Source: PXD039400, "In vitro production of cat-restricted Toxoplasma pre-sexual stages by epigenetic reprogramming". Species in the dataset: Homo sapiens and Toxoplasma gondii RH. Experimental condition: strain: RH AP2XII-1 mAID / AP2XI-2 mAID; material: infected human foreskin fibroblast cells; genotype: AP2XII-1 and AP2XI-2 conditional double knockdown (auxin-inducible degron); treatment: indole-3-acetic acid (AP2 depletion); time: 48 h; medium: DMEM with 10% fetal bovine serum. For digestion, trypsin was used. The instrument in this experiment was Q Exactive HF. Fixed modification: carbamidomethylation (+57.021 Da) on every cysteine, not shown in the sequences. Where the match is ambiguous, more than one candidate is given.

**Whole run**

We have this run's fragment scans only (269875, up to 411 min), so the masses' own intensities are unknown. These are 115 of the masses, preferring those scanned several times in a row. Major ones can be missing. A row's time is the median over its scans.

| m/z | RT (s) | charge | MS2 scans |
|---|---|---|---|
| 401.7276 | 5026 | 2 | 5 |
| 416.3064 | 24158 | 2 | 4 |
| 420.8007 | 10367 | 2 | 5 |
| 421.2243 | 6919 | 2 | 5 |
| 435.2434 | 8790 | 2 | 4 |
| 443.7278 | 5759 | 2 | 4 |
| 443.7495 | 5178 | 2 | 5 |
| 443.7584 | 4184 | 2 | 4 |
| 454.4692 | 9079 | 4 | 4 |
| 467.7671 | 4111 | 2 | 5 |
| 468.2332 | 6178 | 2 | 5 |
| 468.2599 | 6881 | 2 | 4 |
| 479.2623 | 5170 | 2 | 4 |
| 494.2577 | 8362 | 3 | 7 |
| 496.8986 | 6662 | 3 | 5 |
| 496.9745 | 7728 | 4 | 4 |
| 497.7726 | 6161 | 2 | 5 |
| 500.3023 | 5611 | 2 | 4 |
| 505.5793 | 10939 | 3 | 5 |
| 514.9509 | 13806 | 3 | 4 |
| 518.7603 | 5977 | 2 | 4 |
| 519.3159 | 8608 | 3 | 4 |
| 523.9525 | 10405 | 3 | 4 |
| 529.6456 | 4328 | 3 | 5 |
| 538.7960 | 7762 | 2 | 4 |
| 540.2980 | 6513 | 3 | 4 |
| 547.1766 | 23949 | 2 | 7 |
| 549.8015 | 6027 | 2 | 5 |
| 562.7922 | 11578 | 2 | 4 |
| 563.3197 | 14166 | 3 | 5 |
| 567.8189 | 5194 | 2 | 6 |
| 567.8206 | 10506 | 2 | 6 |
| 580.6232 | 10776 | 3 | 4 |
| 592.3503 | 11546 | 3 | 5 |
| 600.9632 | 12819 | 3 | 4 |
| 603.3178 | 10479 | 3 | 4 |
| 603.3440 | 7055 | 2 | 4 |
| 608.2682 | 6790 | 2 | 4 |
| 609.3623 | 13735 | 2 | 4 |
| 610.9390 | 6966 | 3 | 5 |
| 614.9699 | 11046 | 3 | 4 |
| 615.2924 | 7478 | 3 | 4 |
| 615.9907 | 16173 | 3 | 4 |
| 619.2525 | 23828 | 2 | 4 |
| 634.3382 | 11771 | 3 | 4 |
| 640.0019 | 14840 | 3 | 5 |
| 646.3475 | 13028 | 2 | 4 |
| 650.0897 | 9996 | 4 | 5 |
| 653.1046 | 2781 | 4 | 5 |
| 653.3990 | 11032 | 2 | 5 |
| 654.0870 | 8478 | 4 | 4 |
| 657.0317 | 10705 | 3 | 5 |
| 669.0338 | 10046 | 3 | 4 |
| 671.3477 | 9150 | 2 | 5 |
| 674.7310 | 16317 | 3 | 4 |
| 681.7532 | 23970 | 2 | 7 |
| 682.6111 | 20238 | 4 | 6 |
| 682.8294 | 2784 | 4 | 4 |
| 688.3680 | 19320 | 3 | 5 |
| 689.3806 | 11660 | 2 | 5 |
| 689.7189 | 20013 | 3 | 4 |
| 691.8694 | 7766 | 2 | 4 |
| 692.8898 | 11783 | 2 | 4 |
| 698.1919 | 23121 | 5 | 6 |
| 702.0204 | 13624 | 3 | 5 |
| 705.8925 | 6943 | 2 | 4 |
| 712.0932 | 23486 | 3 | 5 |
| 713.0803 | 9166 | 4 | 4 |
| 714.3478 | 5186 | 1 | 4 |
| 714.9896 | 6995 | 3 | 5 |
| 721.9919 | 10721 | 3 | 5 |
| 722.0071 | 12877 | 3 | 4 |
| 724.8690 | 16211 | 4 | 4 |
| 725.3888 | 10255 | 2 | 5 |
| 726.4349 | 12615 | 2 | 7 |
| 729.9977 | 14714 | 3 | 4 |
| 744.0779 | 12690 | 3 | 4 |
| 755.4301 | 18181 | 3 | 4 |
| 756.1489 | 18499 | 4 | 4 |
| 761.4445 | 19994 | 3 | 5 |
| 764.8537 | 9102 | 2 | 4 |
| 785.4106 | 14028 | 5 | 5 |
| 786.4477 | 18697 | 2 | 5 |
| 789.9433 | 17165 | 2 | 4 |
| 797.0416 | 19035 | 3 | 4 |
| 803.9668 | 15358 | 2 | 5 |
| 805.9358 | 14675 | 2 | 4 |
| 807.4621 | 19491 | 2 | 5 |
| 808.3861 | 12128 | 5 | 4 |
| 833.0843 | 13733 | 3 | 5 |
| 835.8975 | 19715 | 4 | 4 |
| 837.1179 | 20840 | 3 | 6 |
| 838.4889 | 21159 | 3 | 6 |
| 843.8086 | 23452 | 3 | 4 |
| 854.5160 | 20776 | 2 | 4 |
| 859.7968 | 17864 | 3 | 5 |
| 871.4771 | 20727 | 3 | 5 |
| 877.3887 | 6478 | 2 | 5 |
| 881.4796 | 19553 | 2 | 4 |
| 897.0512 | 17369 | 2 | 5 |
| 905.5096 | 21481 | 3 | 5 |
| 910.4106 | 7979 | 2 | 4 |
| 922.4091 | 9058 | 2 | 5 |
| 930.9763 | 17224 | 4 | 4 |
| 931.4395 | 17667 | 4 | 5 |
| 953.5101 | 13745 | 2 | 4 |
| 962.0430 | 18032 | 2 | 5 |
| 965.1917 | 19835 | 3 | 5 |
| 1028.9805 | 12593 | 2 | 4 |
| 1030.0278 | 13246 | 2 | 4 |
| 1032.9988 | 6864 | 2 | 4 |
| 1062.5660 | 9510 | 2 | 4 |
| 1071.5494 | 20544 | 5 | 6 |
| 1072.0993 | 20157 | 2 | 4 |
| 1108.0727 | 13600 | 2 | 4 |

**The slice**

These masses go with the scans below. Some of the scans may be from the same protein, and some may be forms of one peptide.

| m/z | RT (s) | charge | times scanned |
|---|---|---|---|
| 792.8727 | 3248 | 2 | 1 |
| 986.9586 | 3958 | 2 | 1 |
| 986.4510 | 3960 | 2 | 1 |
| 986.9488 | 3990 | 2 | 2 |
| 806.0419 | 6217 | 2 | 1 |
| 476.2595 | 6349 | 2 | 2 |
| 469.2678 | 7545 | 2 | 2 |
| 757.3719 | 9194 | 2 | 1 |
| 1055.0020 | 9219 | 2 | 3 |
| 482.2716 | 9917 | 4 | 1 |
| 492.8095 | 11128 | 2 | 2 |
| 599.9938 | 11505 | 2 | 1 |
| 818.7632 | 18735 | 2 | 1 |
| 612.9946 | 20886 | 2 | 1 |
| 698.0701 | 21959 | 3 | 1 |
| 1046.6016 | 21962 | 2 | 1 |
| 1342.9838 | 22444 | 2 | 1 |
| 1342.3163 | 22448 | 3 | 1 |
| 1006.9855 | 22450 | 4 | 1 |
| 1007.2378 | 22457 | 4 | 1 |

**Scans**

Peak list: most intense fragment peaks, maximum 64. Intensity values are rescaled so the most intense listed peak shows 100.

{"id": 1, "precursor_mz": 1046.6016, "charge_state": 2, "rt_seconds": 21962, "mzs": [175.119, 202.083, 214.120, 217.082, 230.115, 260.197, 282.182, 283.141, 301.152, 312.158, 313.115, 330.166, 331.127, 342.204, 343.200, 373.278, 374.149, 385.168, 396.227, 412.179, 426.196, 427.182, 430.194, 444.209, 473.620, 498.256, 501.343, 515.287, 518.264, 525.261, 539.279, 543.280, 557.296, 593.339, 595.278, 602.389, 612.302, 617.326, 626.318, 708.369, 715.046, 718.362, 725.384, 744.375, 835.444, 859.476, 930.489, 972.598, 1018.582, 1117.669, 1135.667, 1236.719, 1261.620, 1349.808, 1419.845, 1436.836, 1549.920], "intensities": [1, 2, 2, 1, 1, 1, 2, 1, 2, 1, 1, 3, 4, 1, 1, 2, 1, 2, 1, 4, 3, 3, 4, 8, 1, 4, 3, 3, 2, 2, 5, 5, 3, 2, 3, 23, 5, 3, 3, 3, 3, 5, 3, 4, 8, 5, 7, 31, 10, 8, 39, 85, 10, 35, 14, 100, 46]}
Peak labels: 260.197 is y2 | 373.278 is y3 | 501.343 is y4 | 602.389 is y5 | 972.598 is y9 | 1135.667 is y10 | 1236.719 is y11 | 1349.808 is y12 | 1436.836 is y13 | 1549.920 is y14 | 214.120 is b2 | 301.152 is b3 | 430.194 is b4 | 543.280 is b5 | 1117.669 is y10-H2O | 283.141 is b3-H2O | 412.179 is b4-H2O | 525.261 is b5-H2O | 725.384 is b7-H2O | 1261.620 is b12-NH3 | 202.083 is int(NS) | 217.082 is int(SE) | 230.115 is int(TQ) | 312.158 is int(SEL-H2O) | 313.115 is int(NSE-H2O) | 330.166 is int(SEL) | 331.127 is int(NSE) | 343.200 is int(TQL) | 444.209 is int(NSEL)
Interpretation: VNSELLSLTYGTLVTQLLK
Match confidence: 99%
Close rivals: none
Source protein: Trafficking protein particle complex subunit (BN1205_105050, B9Q377, Toxoplasma gondii)

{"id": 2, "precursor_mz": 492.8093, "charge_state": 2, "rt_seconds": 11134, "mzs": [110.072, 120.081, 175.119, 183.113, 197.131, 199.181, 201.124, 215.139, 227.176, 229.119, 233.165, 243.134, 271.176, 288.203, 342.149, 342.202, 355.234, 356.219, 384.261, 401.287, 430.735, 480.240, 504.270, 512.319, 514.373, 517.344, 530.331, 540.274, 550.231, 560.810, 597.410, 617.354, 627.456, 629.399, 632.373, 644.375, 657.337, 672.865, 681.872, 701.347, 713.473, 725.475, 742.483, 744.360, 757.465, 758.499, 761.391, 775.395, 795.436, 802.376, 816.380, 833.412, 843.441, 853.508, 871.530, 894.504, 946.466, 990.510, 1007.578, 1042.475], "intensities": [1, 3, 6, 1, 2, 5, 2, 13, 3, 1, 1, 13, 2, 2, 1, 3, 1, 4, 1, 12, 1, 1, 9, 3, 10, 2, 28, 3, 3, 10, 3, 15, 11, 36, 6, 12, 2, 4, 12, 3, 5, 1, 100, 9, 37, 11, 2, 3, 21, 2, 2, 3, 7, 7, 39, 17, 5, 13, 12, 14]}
Peak labels: 175.119 is y1 | 288.203 is y2 | 401.287 is y3 | 530.331 is y4 | 629.399 is y5 | 742.483 is y6 | 871.530 is y7 | 243.134 is b2 | 356.219 is b3 | 271.176 is y2-NH3 | 384.261 is y3-NH3 | 512.319 is y4-H2O | 853.508 is y7-H2O | 215.139 is a2 | 199.181 is int(LI-CO) | 201.124 is int(VE-CO) | 227.176 is int(LI) | 229.119 is int(VE) | 342.202 is int(ELV)
Interpretation: LELVELIR
Match confidence: 99%
Close rivals: none
Source protein: Trafficking protein particle complex subunit (BN1205_105050, B9Q377, Toxoplasma gondii)
Likely also present: GAVGALLVYDITKR (3+), giving 517.344 is y4 | 632.373 is y5 | 795.436 is y6 | 894.504 is y7

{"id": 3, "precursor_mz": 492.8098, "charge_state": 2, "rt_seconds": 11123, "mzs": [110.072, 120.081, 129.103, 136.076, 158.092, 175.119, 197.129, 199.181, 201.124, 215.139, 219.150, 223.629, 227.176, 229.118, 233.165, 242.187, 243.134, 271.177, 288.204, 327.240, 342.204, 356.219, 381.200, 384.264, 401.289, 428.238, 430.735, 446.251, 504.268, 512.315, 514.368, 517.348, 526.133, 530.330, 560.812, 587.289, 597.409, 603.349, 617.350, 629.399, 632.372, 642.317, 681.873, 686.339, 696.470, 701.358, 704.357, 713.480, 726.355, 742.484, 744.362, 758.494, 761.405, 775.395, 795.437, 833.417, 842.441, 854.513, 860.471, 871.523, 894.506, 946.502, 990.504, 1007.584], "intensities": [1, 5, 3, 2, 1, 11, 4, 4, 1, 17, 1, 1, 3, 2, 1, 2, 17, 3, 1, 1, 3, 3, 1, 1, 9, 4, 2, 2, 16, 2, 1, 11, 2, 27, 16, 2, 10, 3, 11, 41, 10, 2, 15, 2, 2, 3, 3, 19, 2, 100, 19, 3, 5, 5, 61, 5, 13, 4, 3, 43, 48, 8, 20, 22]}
The same precursor as scan 2 and at about the same time. Shared peaks include that scan's b3, y1, y2, y3, y4, y5, y6 and y7.
Peak labels: 175.119 is y1 | 288.204 is y2 | 401.289 is y3 | 530.330 is y4 | 629.399 is y5 | 742.484 is y6 | 871.523 is y7 | 243.134 is b2 | 356.219 is b3 | 158.092 is y1-NH3 | 271.177 is y2-NH3 | 384.264 is y3-NH3 | 512.315 is y4-H2O | 215.139 is a2 | 199.181 is int(LI-CO) | 201.124 is int(VE-CO) | 227.176 is int(LI) | 229.118 is int(VE) | 342.204 is int(ELV)
Interpretation: LELVELIR
Match confidence: 99%
Close rivals: none
Source protein: Trafficking protein particle complex subunit (BN1205_105050, B9Q377, Toxoplasma gondii)
Likely also present: GAVGALLVYDITKR (3+), giving 517.348 is y4 | 632.372 is y5 | 795.437 is y6 | 894.506 is y7 | 1007.584 is y8

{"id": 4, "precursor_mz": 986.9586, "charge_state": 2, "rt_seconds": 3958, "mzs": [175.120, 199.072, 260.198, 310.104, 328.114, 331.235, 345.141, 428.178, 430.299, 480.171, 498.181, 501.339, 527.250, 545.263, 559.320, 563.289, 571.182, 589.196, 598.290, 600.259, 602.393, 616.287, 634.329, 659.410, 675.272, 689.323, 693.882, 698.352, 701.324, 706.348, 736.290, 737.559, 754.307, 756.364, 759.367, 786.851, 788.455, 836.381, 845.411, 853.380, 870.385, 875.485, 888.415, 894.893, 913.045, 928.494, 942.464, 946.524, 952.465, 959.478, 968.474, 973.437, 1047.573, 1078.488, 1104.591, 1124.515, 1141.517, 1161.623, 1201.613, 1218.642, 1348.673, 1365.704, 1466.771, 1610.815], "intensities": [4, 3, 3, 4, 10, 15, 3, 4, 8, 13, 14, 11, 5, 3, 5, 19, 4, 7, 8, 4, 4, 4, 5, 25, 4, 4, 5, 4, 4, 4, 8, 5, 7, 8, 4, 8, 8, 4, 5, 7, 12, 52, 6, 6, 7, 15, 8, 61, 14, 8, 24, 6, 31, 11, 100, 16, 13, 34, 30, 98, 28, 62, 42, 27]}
Peak labels: 260.198 is y2 | 331.235 is y3 | 430.299 is y4 | 501.339 is y5 | 602.393 is y6 | 659.410 is y7 | 788.455 is y8 | 875.485 is y9 | 946.524 is y10 | 1047.573 is y11 | 1104.591 is y12 | 1218.642 is y13 | 1365.704 is y14 | 1201.613 is y13-NH3 | 1348.673 is y14-NH3 | 199.072 is b2-H2O | 328.114 is b3-H2O | 589.196 is b5-H2O | 345.141 is int(ASEG)
Interpretation: ESECTFNGTASEGTAVALK with an M+1 precursor
Match confidence: 99%
Close rivals: none
Source protein: SAG-related sequence SRS40D (TGRH88_044420, A0A7J6K1T8, Toxoplasma gondii)

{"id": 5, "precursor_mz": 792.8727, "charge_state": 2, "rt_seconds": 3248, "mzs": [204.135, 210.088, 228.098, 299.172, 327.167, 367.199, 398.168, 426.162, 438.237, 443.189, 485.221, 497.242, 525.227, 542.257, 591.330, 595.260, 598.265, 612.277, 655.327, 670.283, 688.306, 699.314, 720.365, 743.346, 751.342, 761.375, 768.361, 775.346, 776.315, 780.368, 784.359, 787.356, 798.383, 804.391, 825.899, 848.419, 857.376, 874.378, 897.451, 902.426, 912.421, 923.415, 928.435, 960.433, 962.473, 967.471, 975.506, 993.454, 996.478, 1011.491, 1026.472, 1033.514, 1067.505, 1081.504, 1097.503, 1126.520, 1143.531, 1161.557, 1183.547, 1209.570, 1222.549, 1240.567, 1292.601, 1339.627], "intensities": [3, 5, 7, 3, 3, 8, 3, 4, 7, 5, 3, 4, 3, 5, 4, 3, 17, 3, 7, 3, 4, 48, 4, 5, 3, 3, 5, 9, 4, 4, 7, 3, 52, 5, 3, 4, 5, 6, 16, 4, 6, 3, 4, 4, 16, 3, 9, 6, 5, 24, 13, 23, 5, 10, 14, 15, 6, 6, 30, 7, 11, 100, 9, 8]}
Peak labels: 204.135 is y2 | 367.199 is y3 | 438.237 is y4 | 598.265 is y5 | 699.314 is y6 | 798.383 is y7 | 897.451 is y8 | 1011.491 is y9 | 1126.520 is y10 | 1183.547 is y11 | 1240.567 is y12 | 1339.627 is y13 | 787.356 is b9 | 780.368 is y7-H2O | 497.242 is y9-H2O^2 | 1222.549 is y12-H2O | 612.277 is y12-NH3^2 | 228.098 is b3-H2O | 327.167 is b4-H2O | 670.283 is b8-H2O | 784.359 is p-NH3^2
Interpretation: ASSVGGDNVVTCAYGK
Match confidence: 99%
Close rivals: none
Source protein: SAG-related sequence SRS40D (TGRH88_044420, A0A7J6K1T8, Toxoplasma gondii)

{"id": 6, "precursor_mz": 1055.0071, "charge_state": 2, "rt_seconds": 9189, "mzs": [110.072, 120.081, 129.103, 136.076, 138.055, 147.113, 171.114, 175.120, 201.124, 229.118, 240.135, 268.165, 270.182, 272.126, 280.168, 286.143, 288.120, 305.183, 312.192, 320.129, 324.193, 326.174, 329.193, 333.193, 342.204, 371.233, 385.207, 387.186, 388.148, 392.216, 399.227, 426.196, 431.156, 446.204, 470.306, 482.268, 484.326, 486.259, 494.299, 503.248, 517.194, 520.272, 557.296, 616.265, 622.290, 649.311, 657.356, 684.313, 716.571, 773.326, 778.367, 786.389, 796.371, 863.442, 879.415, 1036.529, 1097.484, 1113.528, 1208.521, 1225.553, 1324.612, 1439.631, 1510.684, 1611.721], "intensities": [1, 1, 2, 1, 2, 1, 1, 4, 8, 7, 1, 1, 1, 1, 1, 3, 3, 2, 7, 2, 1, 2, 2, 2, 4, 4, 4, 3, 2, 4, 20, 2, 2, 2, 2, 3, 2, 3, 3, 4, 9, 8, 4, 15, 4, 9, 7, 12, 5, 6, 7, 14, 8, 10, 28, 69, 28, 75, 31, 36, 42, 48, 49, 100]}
Peak labels: 147.113 is y1 | 305.183 is y3 | 392.216 is y4 | 520.272 is y5 | 649.311 is y6 | 778.367 is y7 | 879.415 is y8 | 1097.484 is y9 | 1225.553 is y10 | 1324.612 is y11 | 1439.631 is y12 | 1510.684 is y13 | 1611.721 is y14 | 229.118 is b2 | 342.204 is b3 | 399.227 is b4 | 129.103 is y1-H2O | 503.248 is y5-NH3 | 1208.521 is y10-NH3 | 324.193 is b3-H2O | 201.124 is a2 | 371.233 is a4 | 171.114 is int(LG) | 270.182 is int(LGV) | 286.143 is int(ADV) | 288.120 is int(TAD) | 387.186 is int(VTAD) | 446.204 is int(VQW[+31.9898])
Interpretation: DILGVTADVQW[+31.9898]TEEQSSAK
Match confidence: 90%
Close rivals: none
Source protein: SAG-related sequence SRS40D (TGRH88_044420, A0A7J6K1T8, Toxoplasma gondii)

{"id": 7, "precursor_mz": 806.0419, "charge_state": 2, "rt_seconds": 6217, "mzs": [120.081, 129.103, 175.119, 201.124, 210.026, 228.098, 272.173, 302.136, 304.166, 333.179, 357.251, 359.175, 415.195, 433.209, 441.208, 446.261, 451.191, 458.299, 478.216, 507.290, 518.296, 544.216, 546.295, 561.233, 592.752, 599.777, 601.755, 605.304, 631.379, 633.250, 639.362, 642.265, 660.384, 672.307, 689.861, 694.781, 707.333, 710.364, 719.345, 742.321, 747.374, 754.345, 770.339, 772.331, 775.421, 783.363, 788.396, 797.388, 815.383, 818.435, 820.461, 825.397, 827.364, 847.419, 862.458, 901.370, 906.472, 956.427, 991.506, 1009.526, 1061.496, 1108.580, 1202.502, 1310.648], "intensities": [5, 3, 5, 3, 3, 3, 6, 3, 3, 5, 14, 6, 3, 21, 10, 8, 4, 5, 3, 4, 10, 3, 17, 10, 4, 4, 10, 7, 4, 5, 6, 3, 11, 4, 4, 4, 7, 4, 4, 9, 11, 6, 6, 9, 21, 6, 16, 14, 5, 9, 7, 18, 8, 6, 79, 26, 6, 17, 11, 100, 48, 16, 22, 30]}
Peak labels: nothing assigned
Interpretation: no reliable match

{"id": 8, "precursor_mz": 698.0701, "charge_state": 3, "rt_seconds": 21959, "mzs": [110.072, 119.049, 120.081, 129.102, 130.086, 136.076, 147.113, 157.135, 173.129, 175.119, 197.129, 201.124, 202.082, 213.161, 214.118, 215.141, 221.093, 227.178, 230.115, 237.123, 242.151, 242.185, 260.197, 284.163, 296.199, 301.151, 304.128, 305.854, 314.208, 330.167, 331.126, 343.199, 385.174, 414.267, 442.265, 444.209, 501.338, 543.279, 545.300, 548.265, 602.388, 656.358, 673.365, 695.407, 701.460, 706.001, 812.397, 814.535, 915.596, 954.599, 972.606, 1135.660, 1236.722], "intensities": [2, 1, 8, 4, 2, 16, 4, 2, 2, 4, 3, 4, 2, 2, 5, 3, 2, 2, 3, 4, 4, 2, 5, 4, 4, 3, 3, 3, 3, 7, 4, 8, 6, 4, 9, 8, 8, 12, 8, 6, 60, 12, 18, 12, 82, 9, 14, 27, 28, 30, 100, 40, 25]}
The same neutral mass as scan 1, at another charge and at about the same time. Recurring here: that scan's b3, b5, y2, y4, y5, y9, y10 and y11.
Peak labels: 147.113 is y1 | 260.197 is y2 | 501.338 is y4 | 602.388 is y5 | 701.460 is y6 | 814.535 is y7 | 915.596 is y8 | 972.606 is y9 | 1135.660 is y10 | 1236.722 is y11 | 214.118 is b2 | 301.151 is b3 | 543.279 is b5 | 656.358 is b6 | 129.102 is y1-H2O | 130.086 is y1-NH3 | 242.185 is y2-H2O | 954.599 is y9-H2O | 173.129 is int(LS-CO) | 197.129 is int(LT-H2O) | 201.124 is int(LS) | 202.082 is int(NS) | 213.161 is int(LV) | 215.141 is int(LT) | 221.093 is int(YG) | 227.178 is int(LL) | 230.115 is int(TQ) | 242.151 is int(QL) | 296.199 is int(LLS-H2O) | 314.208 is int(LLS) | 330.167 is int(SEL) | 331.126 is int(NSE) | 343.199 is int(TQL) | 442.265 is int(LVTQ) | 444.209 is int(NSEL) | 136.076 is Y immonium
Interpretation: VNSELLSLTYGTLVTQLLK
Match confidence: 99%
Close rivals: none
Source protein: Trafficking protein particle complex subunit (BN1205_105050, B9Q377, Toxoplasma gondii)

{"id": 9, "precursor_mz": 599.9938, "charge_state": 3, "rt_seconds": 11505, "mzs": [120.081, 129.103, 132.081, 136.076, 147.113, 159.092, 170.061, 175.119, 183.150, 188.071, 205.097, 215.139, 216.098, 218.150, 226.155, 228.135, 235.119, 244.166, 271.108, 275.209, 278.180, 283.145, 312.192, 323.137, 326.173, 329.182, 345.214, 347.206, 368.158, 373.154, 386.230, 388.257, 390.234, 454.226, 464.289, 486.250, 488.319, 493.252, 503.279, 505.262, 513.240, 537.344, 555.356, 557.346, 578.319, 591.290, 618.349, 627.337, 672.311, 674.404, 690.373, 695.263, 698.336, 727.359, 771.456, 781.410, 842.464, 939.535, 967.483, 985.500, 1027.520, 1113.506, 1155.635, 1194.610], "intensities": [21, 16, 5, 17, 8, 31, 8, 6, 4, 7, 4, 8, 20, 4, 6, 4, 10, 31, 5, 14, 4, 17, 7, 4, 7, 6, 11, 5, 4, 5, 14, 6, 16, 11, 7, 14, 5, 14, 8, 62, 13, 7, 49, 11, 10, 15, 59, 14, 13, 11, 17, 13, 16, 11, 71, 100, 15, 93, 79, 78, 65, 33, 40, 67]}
Peak labels: 147.113 is y1 | 244.166 is y2 | 345.214 is y3 | 555.356 is y5 | 278.180 is y5^2 | 1027.520 is y9 | 1155.635 is y10 | 578.319 is y10^2 | 386.230 is b6^2 | 129.103 is y1-H2O | 226.155 is y2-H2O | 537.344 is y5-H2O | 505.262 is y9-H2O^2 | 690.373 is y12-H2O^2 | 1113.506 is b9-NH3 | 312.192 is int(PLT) | 326.173 is int(DLP) | 159.092 is W immonium
Interpretation: WTLELKEDDLPLTPK
Match confidence: 90%
Close rivals: none
Source protein: SAG-related sequence SRS40D (TGRH88_044420, A0A7J6K1T8, Toxoplasma gondii)

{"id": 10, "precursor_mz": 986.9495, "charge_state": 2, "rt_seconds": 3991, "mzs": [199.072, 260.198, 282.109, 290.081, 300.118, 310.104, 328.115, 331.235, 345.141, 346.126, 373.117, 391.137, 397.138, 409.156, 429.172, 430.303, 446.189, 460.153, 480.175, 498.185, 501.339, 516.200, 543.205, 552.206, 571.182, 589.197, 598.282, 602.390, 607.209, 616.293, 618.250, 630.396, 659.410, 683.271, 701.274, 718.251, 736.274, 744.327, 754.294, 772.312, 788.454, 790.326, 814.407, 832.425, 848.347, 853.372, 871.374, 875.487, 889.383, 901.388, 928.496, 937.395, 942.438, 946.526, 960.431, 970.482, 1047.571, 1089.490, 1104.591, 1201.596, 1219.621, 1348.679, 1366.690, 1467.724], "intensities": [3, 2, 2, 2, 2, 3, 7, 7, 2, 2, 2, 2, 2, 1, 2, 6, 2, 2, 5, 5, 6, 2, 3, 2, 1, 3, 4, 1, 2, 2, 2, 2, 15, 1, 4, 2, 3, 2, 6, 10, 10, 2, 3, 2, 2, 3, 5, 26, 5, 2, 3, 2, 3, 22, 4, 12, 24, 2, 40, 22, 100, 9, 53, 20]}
Peak labels: 260.198 is y2 | 331.235 is y3 | 430.303 is y4 | 501.339 is y5 | 602.390 is y6 | 659.410 is y7 | 788.454 is y8 | 875.487 is y9 | 946.526 is y10 | 1047.571 is y11 | 1104.591 is y12 | 1219.621 is y13 | 1366.690 is y14 | 1467.724 is y15 | 346.126 is b3 | 607.209 is b5 | 1348.679 is y14-H2O | 199.072 is b2-H2O | 328.115 is b3-H2O | 589.197 is b5-H2O | 290.081 is int(EC) | 345.141 is int(N[+0.9840]GTA) | 409.156 is int(CTF)
Interpretation: ESECTFN[+0.9840]GTASEGTAVALK
Match confidence: 99%
Close rivals: none
Source protein: SAG-related sequence SRS40D (TGRH88_044420, A0A7J6K1T8, Toxoplasma gondii)

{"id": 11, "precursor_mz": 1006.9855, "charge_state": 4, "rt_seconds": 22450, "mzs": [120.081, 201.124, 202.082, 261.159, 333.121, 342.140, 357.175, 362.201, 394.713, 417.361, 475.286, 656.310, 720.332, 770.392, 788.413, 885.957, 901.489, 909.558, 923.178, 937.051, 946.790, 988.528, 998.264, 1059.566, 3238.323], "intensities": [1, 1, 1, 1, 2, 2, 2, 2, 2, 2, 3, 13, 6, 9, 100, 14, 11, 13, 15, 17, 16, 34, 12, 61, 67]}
Peak labels: 261.159 is y2 | 362.201 is y3 | 475.286 is y4 | 788.413 is y7 | 394.713 is y7^2 | 901.489 is y8 | 988.528 is y9 | 1059.566 is y10 | 202.082 is b2 | 770.392 is y7-H2O | 342.140 is b4-H2O | 201.124 is int(SL)
Interpretation: NSSASGESTGSLTLSQNDLTAALECVGESVASIPTDLTNK
Match confidence: 60%
Close rivals: something unlisted, 40%
Source protein: SAG-related sequence SRS40D (TGRH88_044420, A0A7J6K1T8, Toxoplasma gondii), if the peptide is right

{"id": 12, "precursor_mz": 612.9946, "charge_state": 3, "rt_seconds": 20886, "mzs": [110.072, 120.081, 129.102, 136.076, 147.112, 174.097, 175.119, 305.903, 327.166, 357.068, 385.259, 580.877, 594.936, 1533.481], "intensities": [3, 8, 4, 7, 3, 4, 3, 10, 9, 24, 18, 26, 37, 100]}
Peak labels: 175.119 is y1 | 385.259 is y3 | 129.102 is b2^2 | 120.081 is F immonium | 136.076 is Y immonium
Interpretation: KKEIYGDNPYPFPLR
Match confidence: 60%
Close rivals: something unlisted, 40%
Source protein: DNA-directed RNA polymerase (TGVEG_246060, A0A125YN35, Toxoplasma gondii), if the peptide is right

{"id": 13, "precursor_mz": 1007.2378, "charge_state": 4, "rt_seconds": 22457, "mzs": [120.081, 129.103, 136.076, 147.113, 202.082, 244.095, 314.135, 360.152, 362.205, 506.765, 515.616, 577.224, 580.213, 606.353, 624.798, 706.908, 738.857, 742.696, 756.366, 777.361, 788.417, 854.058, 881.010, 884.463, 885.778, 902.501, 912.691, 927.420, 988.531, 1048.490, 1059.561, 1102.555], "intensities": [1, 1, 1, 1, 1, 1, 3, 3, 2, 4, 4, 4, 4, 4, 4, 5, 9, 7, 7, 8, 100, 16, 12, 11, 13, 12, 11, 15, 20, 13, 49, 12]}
Peak labels: 147.113 is y1 | 362.205 is y3 | 788.417 is y7 | 988.531 is y9 | 1059.561 is y10 | 202.082 is b2 | 360.152 is b4 | 129.103 is y1-H2O | 884.463 is y8-NH3 | 314.135 is int(PTD)
Interpretation: NSSASGESTGSLTLSQNDLTAALECVGESVASIPTDLTNK with an M+1 precursor
Match confidence: 55%
Close rivals: something unlisted, 45%
Source protein: SAG-related sequence SRS40D (TGRH88_044420, A0A7J6K1T8, Toxoplasma gondii), if the peptide is right

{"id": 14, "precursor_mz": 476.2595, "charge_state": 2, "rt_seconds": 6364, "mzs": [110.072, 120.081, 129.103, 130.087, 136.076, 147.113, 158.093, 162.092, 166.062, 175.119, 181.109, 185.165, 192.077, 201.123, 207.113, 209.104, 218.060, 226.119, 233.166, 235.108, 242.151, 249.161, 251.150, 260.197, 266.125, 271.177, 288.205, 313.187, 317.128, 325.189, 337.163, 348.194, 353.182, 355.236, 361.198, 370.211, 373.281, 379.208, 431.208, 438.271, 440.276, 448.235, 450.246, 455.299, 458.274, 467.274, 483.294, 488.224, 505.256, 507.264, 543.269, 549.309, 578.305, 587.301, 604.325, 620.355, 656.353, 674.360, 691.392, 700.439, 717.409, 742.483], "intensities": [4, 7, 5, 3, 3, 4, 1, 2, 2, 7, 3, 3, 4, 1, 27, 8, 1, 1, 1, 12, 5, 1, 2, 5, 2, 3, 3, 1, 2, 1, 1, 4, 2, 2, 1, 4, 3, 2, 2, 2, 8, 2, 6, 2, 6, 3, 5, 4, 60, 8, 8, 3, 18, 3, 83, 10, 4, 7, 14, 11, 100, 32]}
Peak labels: 175.119 is y1 | 288.205 is y2 | 448.235 is y3 | 505.256 is y4 | 604.325 is y5 | 717.409 is y6 | 235.108 is b2 | 348.194 is b3 | 158.093 is y1-NH3 | 271.177 is y2-NH3 | 431.208 is y3-NH3 | 488.224 is y4-NH3 | 587.301 is y5-NH3 | 207.113 is a2 | 218.060 is int(GC) | 317.128 is int(VGC) | 120.081 is F immonium
Interpretation: SFLVGCLR
Match confidence: 99%
Close rivals: none
Source protein: SAG-related sequence SRS40D (TGRH88_044420, A0A7J6K1T8, Toxoplasma gondii)

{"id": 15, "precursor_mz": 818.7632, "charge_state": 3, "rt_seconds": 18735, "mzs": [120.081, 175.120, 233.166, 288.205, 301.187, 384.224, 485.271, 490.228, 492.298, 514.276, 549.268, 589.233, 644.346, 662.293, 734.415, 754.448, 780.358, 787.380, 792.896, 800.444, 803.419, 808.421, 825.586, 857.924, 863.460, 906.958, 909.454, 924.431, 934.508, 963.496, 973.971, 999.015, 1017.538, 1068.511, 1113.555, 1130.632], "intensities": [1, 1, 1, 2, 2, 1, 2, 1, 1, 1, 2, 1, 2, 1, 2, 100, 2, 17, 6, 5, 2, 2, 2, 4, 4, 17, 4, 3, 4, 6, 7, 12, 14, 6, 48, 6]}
Peak labels: 175.120 is y1 | 288.205 is y2 | 514.276 is y8^2 | 792.896 is y13^2 | 906.958 is y15^2 | 963.496 is y16^2 | 999.015 is y17^2 | 1113.555 is y20^2
Interpretation: LLGGDALVEALEEDVERPEELR with an M+2 precursor
Match confidence: 90%
Close rivals: none
Source protein: DNA-directed RNA polymerase (TGVEG_246060, A0A125YN35, Toxoplasma gondii)

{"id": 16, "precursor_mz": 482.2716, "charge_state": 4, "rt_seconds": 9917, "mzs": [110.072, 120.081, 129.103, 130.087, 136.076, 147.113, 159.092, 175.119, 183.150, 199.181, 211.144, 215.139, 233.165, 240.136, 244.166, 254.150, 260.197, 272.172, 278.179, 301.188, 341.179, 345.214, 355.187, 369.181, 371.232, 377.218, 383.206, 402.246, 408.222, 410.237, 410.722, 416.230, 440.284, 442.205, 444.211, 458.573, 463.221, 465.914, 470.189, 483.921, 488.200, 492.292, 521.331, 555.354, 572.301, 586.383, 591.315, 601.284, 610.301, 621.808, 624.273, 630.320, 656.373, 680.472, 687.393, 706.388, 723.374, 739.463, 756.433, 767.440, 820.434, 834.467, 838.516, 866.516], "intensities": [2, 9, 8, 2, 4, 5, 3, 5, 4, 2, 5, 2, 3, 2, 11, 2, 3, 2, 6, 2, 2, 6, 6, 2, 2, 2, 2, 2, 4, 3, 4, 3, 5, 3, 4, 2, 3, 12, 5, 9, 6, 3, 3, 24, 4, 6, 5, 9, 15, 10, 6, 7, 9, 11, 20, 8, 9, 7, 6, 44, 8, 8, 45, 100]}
Compared with scan 9, the neutral mass is about 128.10 Da heavier. Recurring here: that scan's y1, y2, y3, y5 and y5^2.
Peak labels: 147.113 is y1 | 244.166 is y2 | 345.214 is y3 | 555.354 is y5 | 278.179 is y5^2 | 416.230 is b3 | 572.301 is b9^2 | 129.103 is y1-H2O | 130.087 is y1-NH3 | 440.284 is y4-H2O | 377.218 is b6-H2O^2 | 159.092 is W immonium
Interpretation: KWTLELKEDDLPLTPK
Match confidence: 90%
Close rivals: none
Source protein: SAG-related sequence SRS40D (TGRH88_044420, A0A7J6K1T8, Toxoplasma gondii)

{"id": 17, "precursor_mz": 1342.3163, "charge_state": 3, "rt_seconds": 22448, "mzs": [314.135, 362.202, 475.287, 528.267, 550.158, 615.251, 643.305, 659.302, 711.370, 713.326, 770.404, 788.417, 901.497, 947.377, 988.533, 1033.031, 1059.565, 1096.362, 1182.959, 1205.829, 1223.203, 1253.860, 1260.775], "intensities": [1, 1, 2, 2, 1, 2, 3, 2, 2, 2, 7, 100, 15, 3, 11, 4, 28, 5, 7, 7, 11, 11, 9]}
Peak labels: 362.202 is y3 | 475.287 is y4 | 788.417 is y7 | 901.497 is y8 | 988.533 is y9 | 1059.565 is y10 | 770.404 is y7-H2O | 947.377 is b11-H2O | 314.135 is int(PTD) | 528.267 is int(PTDLT)
Interpretation: NSSASGESTGSLTLSQNDLTAALECVGESVASIPTDLTNK
Match confidence: 60%
Close rivals: something unlisted, 40%
Source protein: SAG-related sequence SRS40D (TGRH88_044420, A0A7J6K1T8, Toxoplasma gondii), if the peptide is right

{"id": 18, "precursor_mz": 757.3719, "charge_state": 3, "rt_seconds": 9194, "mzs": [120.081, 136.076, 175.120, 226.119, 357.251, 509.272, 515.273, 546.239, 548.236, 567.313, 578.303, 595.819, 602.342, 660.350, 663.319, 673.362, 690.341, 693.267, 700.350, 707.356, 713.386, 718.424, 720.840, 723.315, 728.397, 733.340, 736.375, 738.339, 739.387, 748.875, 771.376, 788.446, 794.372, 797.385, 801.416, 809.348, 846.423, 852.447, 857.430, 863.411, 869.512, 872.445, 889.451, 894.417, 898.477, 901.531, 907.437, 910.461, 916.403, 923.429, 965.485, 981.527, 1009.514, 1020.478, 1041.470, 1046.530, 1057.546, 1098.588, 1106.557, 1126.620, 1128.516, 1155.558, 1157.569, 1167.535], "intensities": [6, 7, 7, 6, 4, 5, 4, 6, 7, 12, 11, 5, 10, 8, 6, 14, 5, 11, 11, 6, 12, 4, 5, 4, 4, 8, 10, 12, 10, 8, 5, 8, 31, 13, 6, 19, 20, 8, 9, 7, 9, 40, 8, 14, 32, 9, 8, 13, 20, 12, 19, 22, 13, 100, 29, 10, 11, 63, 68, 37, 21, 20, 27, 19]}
Peak labels: 175.120 is y1 | 578.303 is y4 | 707.356 is y5 | 794.372 is y6 | 923.429 is y7 | 1020.478 is y8 | 1167.535 is y9 | 120.081 is F immonium
Interpretation: GTATLTIPETDFPESEQQFR with an M+3 precursor
Match confidence: 90%
Close rivals: none
Source protein: a variant or close relative of SAG-related sequence SRS40D (TGRH88_044420, A0A7J6K1T8, Toxoplasma gondii)

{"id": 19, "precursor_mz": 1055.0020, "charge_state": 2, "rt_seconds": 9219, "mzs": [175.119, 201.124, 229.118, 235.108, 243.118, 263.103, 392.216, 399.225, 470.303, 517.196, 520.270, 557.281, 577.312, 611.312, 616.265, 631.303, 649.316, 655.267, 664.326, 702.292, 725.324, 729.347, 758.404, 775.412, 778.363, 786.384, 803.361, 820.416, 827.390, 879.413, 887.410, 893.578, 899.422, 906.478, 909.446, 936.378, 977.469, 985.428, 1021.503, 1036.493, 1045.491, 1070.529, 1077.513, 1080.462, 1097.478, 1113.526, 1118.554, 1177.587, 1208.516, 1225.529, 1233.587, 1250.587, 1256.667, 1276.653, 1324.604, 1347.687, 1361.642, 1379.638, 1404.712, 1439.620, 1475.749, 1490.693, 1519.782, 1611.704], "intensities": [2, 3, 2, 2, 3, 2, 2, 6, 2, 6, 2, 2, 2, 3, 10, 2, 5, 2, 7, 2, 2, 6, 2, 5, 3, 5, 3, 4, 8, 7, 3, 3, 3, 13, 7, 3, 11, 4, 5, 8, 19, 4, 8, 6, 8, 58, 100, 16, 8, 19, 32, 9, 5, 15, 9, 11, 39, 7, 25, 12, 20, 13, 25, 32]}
Same precursor as scan 6. Recurring here: scan 6's y6, y7, y8, y9, y10, y11, y12 and y14.
Peak labels: 392.216 is y4 | 520.270 is y5 | 649.316 is y6 | 778.363 is y7 | 879.413 is y8 | 1097.478 is y9 | 1225.529 is y10 | 1324.604 is y11 | 1439.620 is y12 | 1611.704 is y14 | 229.118 is b2 | 399.225 is b4 | 631.303 is y6-H2O | 1080.462 is y9-NH3 | 1208.516 is y10-NH3 | 201.124 is a2
Interpretation: DILGVTADVQW[+31.9898]TEEQSSAK
Match confidence: 90%
Close rivals: none
Source protein: SAG-related sequence SRS40D (TGRH88_044420, A0A7J6K1T8, Toxoplasma gondii)

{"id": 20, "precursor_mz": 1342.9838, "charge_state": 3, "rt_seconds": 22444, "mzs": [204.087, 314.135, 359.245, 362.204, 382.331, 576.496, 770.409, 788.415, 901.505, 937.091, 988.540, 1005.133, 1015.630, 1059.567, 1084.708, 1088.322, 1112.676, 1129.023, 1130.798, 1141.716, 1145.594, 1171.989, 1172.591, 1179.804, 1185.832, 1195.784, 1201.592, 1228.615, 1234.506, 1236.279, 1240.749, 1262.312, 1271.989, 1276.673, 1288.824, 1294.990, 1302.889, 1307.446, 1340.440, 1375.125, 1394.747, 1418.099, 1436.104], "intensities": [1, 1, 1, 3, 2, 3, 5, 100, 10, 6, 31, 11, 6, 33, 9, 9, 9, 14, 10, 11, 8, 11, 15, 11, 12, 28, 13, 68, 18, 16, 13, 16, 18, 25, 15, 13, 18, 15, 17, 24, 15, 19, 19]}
Peak labels: 362.204 is y3 | 788.415 is y7 | 901.505 is y8 | 988.540 is y9 | 1059.567 is y10 | 770.409 is y7-H2O | 314.135 is int(PTD)
Interpretation: NSSASGESTGSLTLSQNDLTAALECVGESVASIPTDLTNK with an M+2 precursor
Match confidence: 55%
Close rivals: something unlisted, 45%
Source protein: SAG-related sequence SRS40D (TGRH88_044420, A0A7J6K1T8, Toxoplasma gondii), if the peptide is right

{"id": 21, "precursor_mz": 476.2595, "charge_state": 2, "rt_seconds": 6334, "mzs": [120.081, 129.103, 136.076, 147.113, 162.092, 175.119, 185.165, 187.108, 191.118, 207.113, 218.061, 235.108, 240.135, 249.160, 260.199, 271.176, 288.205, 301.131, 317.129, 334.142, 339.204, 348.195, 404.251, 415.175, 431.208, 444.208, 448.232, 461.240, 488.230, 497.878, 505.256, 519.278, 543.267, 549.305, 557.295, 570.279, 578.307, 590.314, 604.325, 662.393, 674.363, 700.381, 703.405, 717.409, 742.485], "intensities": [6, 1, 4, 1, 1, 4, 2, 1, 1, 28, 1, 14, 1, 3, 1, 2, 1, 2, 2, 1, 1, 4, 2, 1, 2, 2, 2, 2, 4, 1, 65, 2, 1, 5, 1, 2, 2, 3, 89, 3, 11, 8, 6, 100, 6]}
The same precursor as scan 14. Recurring here: that scan's b2, b3, y1, y2, y3, y4, y5 and y6.
Peak labels: 175.119 is y1 | 288.205 is y2 | 448.232 is y3 | 505.256 is y4 | 604.325 is y5 | 717.409 is y6 | 235.108 is b2 | 348.195 is b3 | 271.176 is y2-NH3 | 431.208 is y3-NH3 | 488.230 is y4-NH3 | 700.381 is y6-NH3 | 207.113 is a2 | 218.061 is int(GC) | 317.129 is int(VGC) | 120.081 is F immonium
Interpretation: SFLVGCLR
Match confidence: 99%
Close rivals: none
Source protein: SAG-related sequence SRS40D (TGRH88_044420, A0A7J6K1T8, Toxoplasma gondii)

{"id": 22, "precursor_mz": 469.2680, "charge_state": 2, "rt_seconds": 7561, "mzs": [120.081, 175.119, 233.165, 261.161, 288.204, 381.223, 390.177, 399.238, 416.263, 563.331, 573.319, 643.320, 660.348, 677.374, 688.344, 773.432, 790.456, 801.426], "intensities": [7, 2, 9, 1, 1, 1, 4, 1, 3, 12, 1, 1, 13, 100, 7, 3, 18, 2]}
Peak labels: 175.119 is y1 | 288.204 is y2 | 416.263 is y3 | 563.331 is y4 | 677.374 is y5 | 790.456 is y6 | 261.161 is b2 | 399.238 is y3-NH3 | 660.348 is y5-NH3 | 773.432 is y6-NH3 | 233.165 is a2 | 390.177 is int(NFQ) | 120.081 is F immonium
Interpretation: FINFQLR
Match confidence: 99%
Close rivals: none
Source protein: Translocating chain-associated membrane protein 1 (TRAM1, Q15629, Homo sapiens)

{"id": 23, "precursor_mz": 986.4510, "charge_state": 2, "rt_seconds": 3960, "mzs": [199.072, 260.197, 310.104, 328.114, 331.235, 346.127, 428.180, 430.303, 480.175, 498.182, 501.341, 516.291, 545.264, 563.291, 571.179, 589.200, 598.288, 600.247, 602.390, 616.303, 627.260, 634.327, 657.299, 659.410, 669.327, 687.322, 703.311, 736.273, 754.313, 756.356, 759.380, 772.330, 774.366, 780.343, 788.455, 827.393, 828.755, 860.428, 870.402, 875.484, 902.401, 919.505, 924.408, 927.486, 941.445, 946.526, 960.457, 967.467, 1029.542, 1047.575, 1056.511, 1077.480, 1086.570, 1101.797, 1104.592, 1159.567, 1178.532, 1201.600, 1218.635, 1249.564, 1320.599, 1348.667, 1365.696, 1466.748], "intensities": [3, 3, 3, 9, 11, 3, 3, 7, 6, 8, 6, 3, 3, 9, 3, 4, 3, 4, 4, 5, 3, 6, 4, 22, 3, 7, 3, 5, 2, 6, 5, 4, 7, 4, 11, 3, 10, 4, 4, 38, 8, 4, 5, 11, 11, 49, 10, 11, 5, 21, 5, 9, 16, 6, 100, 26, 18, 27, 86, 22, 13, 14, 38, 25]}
Against scan 10, the neutral mass is about 1.00 Da lighter. The peaks in common include that scan's y5, y6, y7, y8, y9, y10, y11 and y12. Moved by the same mass: that scan's y13 to 1218.635, y14 to 1365.696, y15 to 1466.748.
Peak labels: 260.197 is y2 | 331.235 is y3 | 430.303 is y4 | 501.341 is y5 | 602.390 is y6 | 659.410 is y7 | 788.455 is y8 | 875.484 is y9 | 946.526 is y10 | 1047.575 is y11 | 1104.592 is y12 | 1218.635 is y13 | 1365.696 is y14 | 1466.748 is y15 | 346.127 is b3 | 1086.570 is y12-H2O | 1201.600 is y13-NH3 | 1348.667 is y14-NH3 | 199.072 is b2-H2O | 328.114 is b3-H2O | 589.200 is b5-H2O
Interpretation: ESECTFNGTASEGTAVALK
Match confidence: 99%
Close rivals: none
Source protein: SAG-related sequence SRS40D (TGRH88_044420, A0A7J6K1T8, Toxoplasma gondii)

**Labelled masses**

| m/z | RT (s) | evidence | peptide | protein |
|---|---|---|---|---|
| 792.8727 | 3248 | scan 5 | ASSVGGDNVVTCAYGK | SAG-related sequence SRS40D (A0A7J6K1T8) |
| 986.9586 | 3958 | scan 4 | ESECTFNGTASEGTAVALK with an M+1 precursor | SAG-related sequence SRS40D (A0A7J6K1T8) |
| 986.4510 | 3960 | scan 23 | ESECTFNGTASEGTAVALK | SAG-related sequence SRS40D (A0A7J6K1T8) |
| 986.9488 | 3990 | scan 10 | ESECTFN[+0.9840]GTASEGTAVALK | SAG-related sequence SRS40D (A0A7J6K1T8) |
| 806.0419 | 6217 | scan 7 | unknown | - |
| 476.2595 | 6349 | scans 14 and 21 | SFLVGCLR | SAG-related sequence SRS40D (A0A7J6K1T8) |
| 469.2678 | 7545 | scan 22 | FINFQLR | TRAM1 |
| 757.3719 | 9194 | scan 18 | GTATLTIPETDFPESEQQFR with an M+3 precursor | a variant or close relative of SAG-related sequence SRS40D (A0A7J6K1T8) |
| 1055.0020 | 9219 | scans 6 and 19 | DILGVTADVQW[+31.9898]TEEQSSAK | SAG-related sequence SRS40D (A0A7J6K1T8) |
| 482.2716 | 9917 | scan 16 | KWTLELKEDDLPLTPK | SAG-related sequence SRS40D (A0A7J6K1T8) |
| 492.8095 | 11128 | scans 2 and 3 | LELVELIR | Trafficking protein particle complex subunit (B9Q377) |
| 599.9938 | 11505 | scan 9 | WTLELKEDDLPLTPK | SAG-related sequence SRS40D (A0A7J6K1T8) |
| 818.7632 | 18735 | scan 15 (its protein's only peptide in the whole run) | LLGGDALVEALEEDVERPEELR with an M+2 precursor | DNA-directed RNA polymerase (A0A125YN35) (rests on one peptide) |
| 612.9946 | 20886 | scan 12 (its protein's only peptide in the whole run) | KKEIYGDNPYPFPLR (uncertain) | DNA-directed RNA polymerase (A0A125YN35), if the peptide is right (rests on one peptide) |
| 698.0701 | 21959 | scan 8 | VNSELLSLTYGTLVTQLLK | Trafficking protein particle complex subunit (B9Q377) |
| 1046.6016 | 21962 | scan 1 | VNSELLSLTYGTLVTQLLK | Trafficking protein particle complex subunit (B9Q377) |
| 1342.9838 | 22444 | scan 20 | NSSASGESTGSLTLSQNDLTAALECVGESVASIPTDLTNK with an M+2 precursor (uncertain) | SAG-related sequence SRS40D (A0A7J6K1T8), if the peptide is right |
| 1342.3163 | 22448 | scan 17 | NSSASGESTGSLTLSQNDLTAALECVGESVASIPTDLTNK (uncertain) | SAG-related sequence SRS40D (A0A7J6K1T8), if the peptide is right |
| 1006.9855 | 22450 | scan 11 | NSSASGESTGSLTLSQNDLTAALECVGESVASIPTDLTNK (uncertain) | SAG-related sequence SRS40D (A0A7J6K1T8), if the peptide is right |
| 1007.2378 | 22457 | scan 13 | NSSASGESTGSLTLSQNDLTAALECVGESVASIPTDLTNK with an M+1 precursor (uncertain) | SAG-related sequence SRS40D (A0A7J6K1T8), if the peptide is right |

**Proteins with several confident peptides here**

- Scans 1, 2, 3 and 8: 2 peptides of Trafficking protein particle complex subunit (BN1205_105050, B9Q377, Toxoplasma gondii). These scans cover residues 20-38 and 171-178 of its 187 residues.
- Scans 4, 5, 6, 9, 10, 14, 16, 18, 19, 21 and 23: 7 peptides of SAG-related sequence SRS40D (TGRH88_044420, A0A7J6K1T8, Toxoplasma gondii) or of its close relatives. Scans 11, 13, 17 and 20 may belong here too.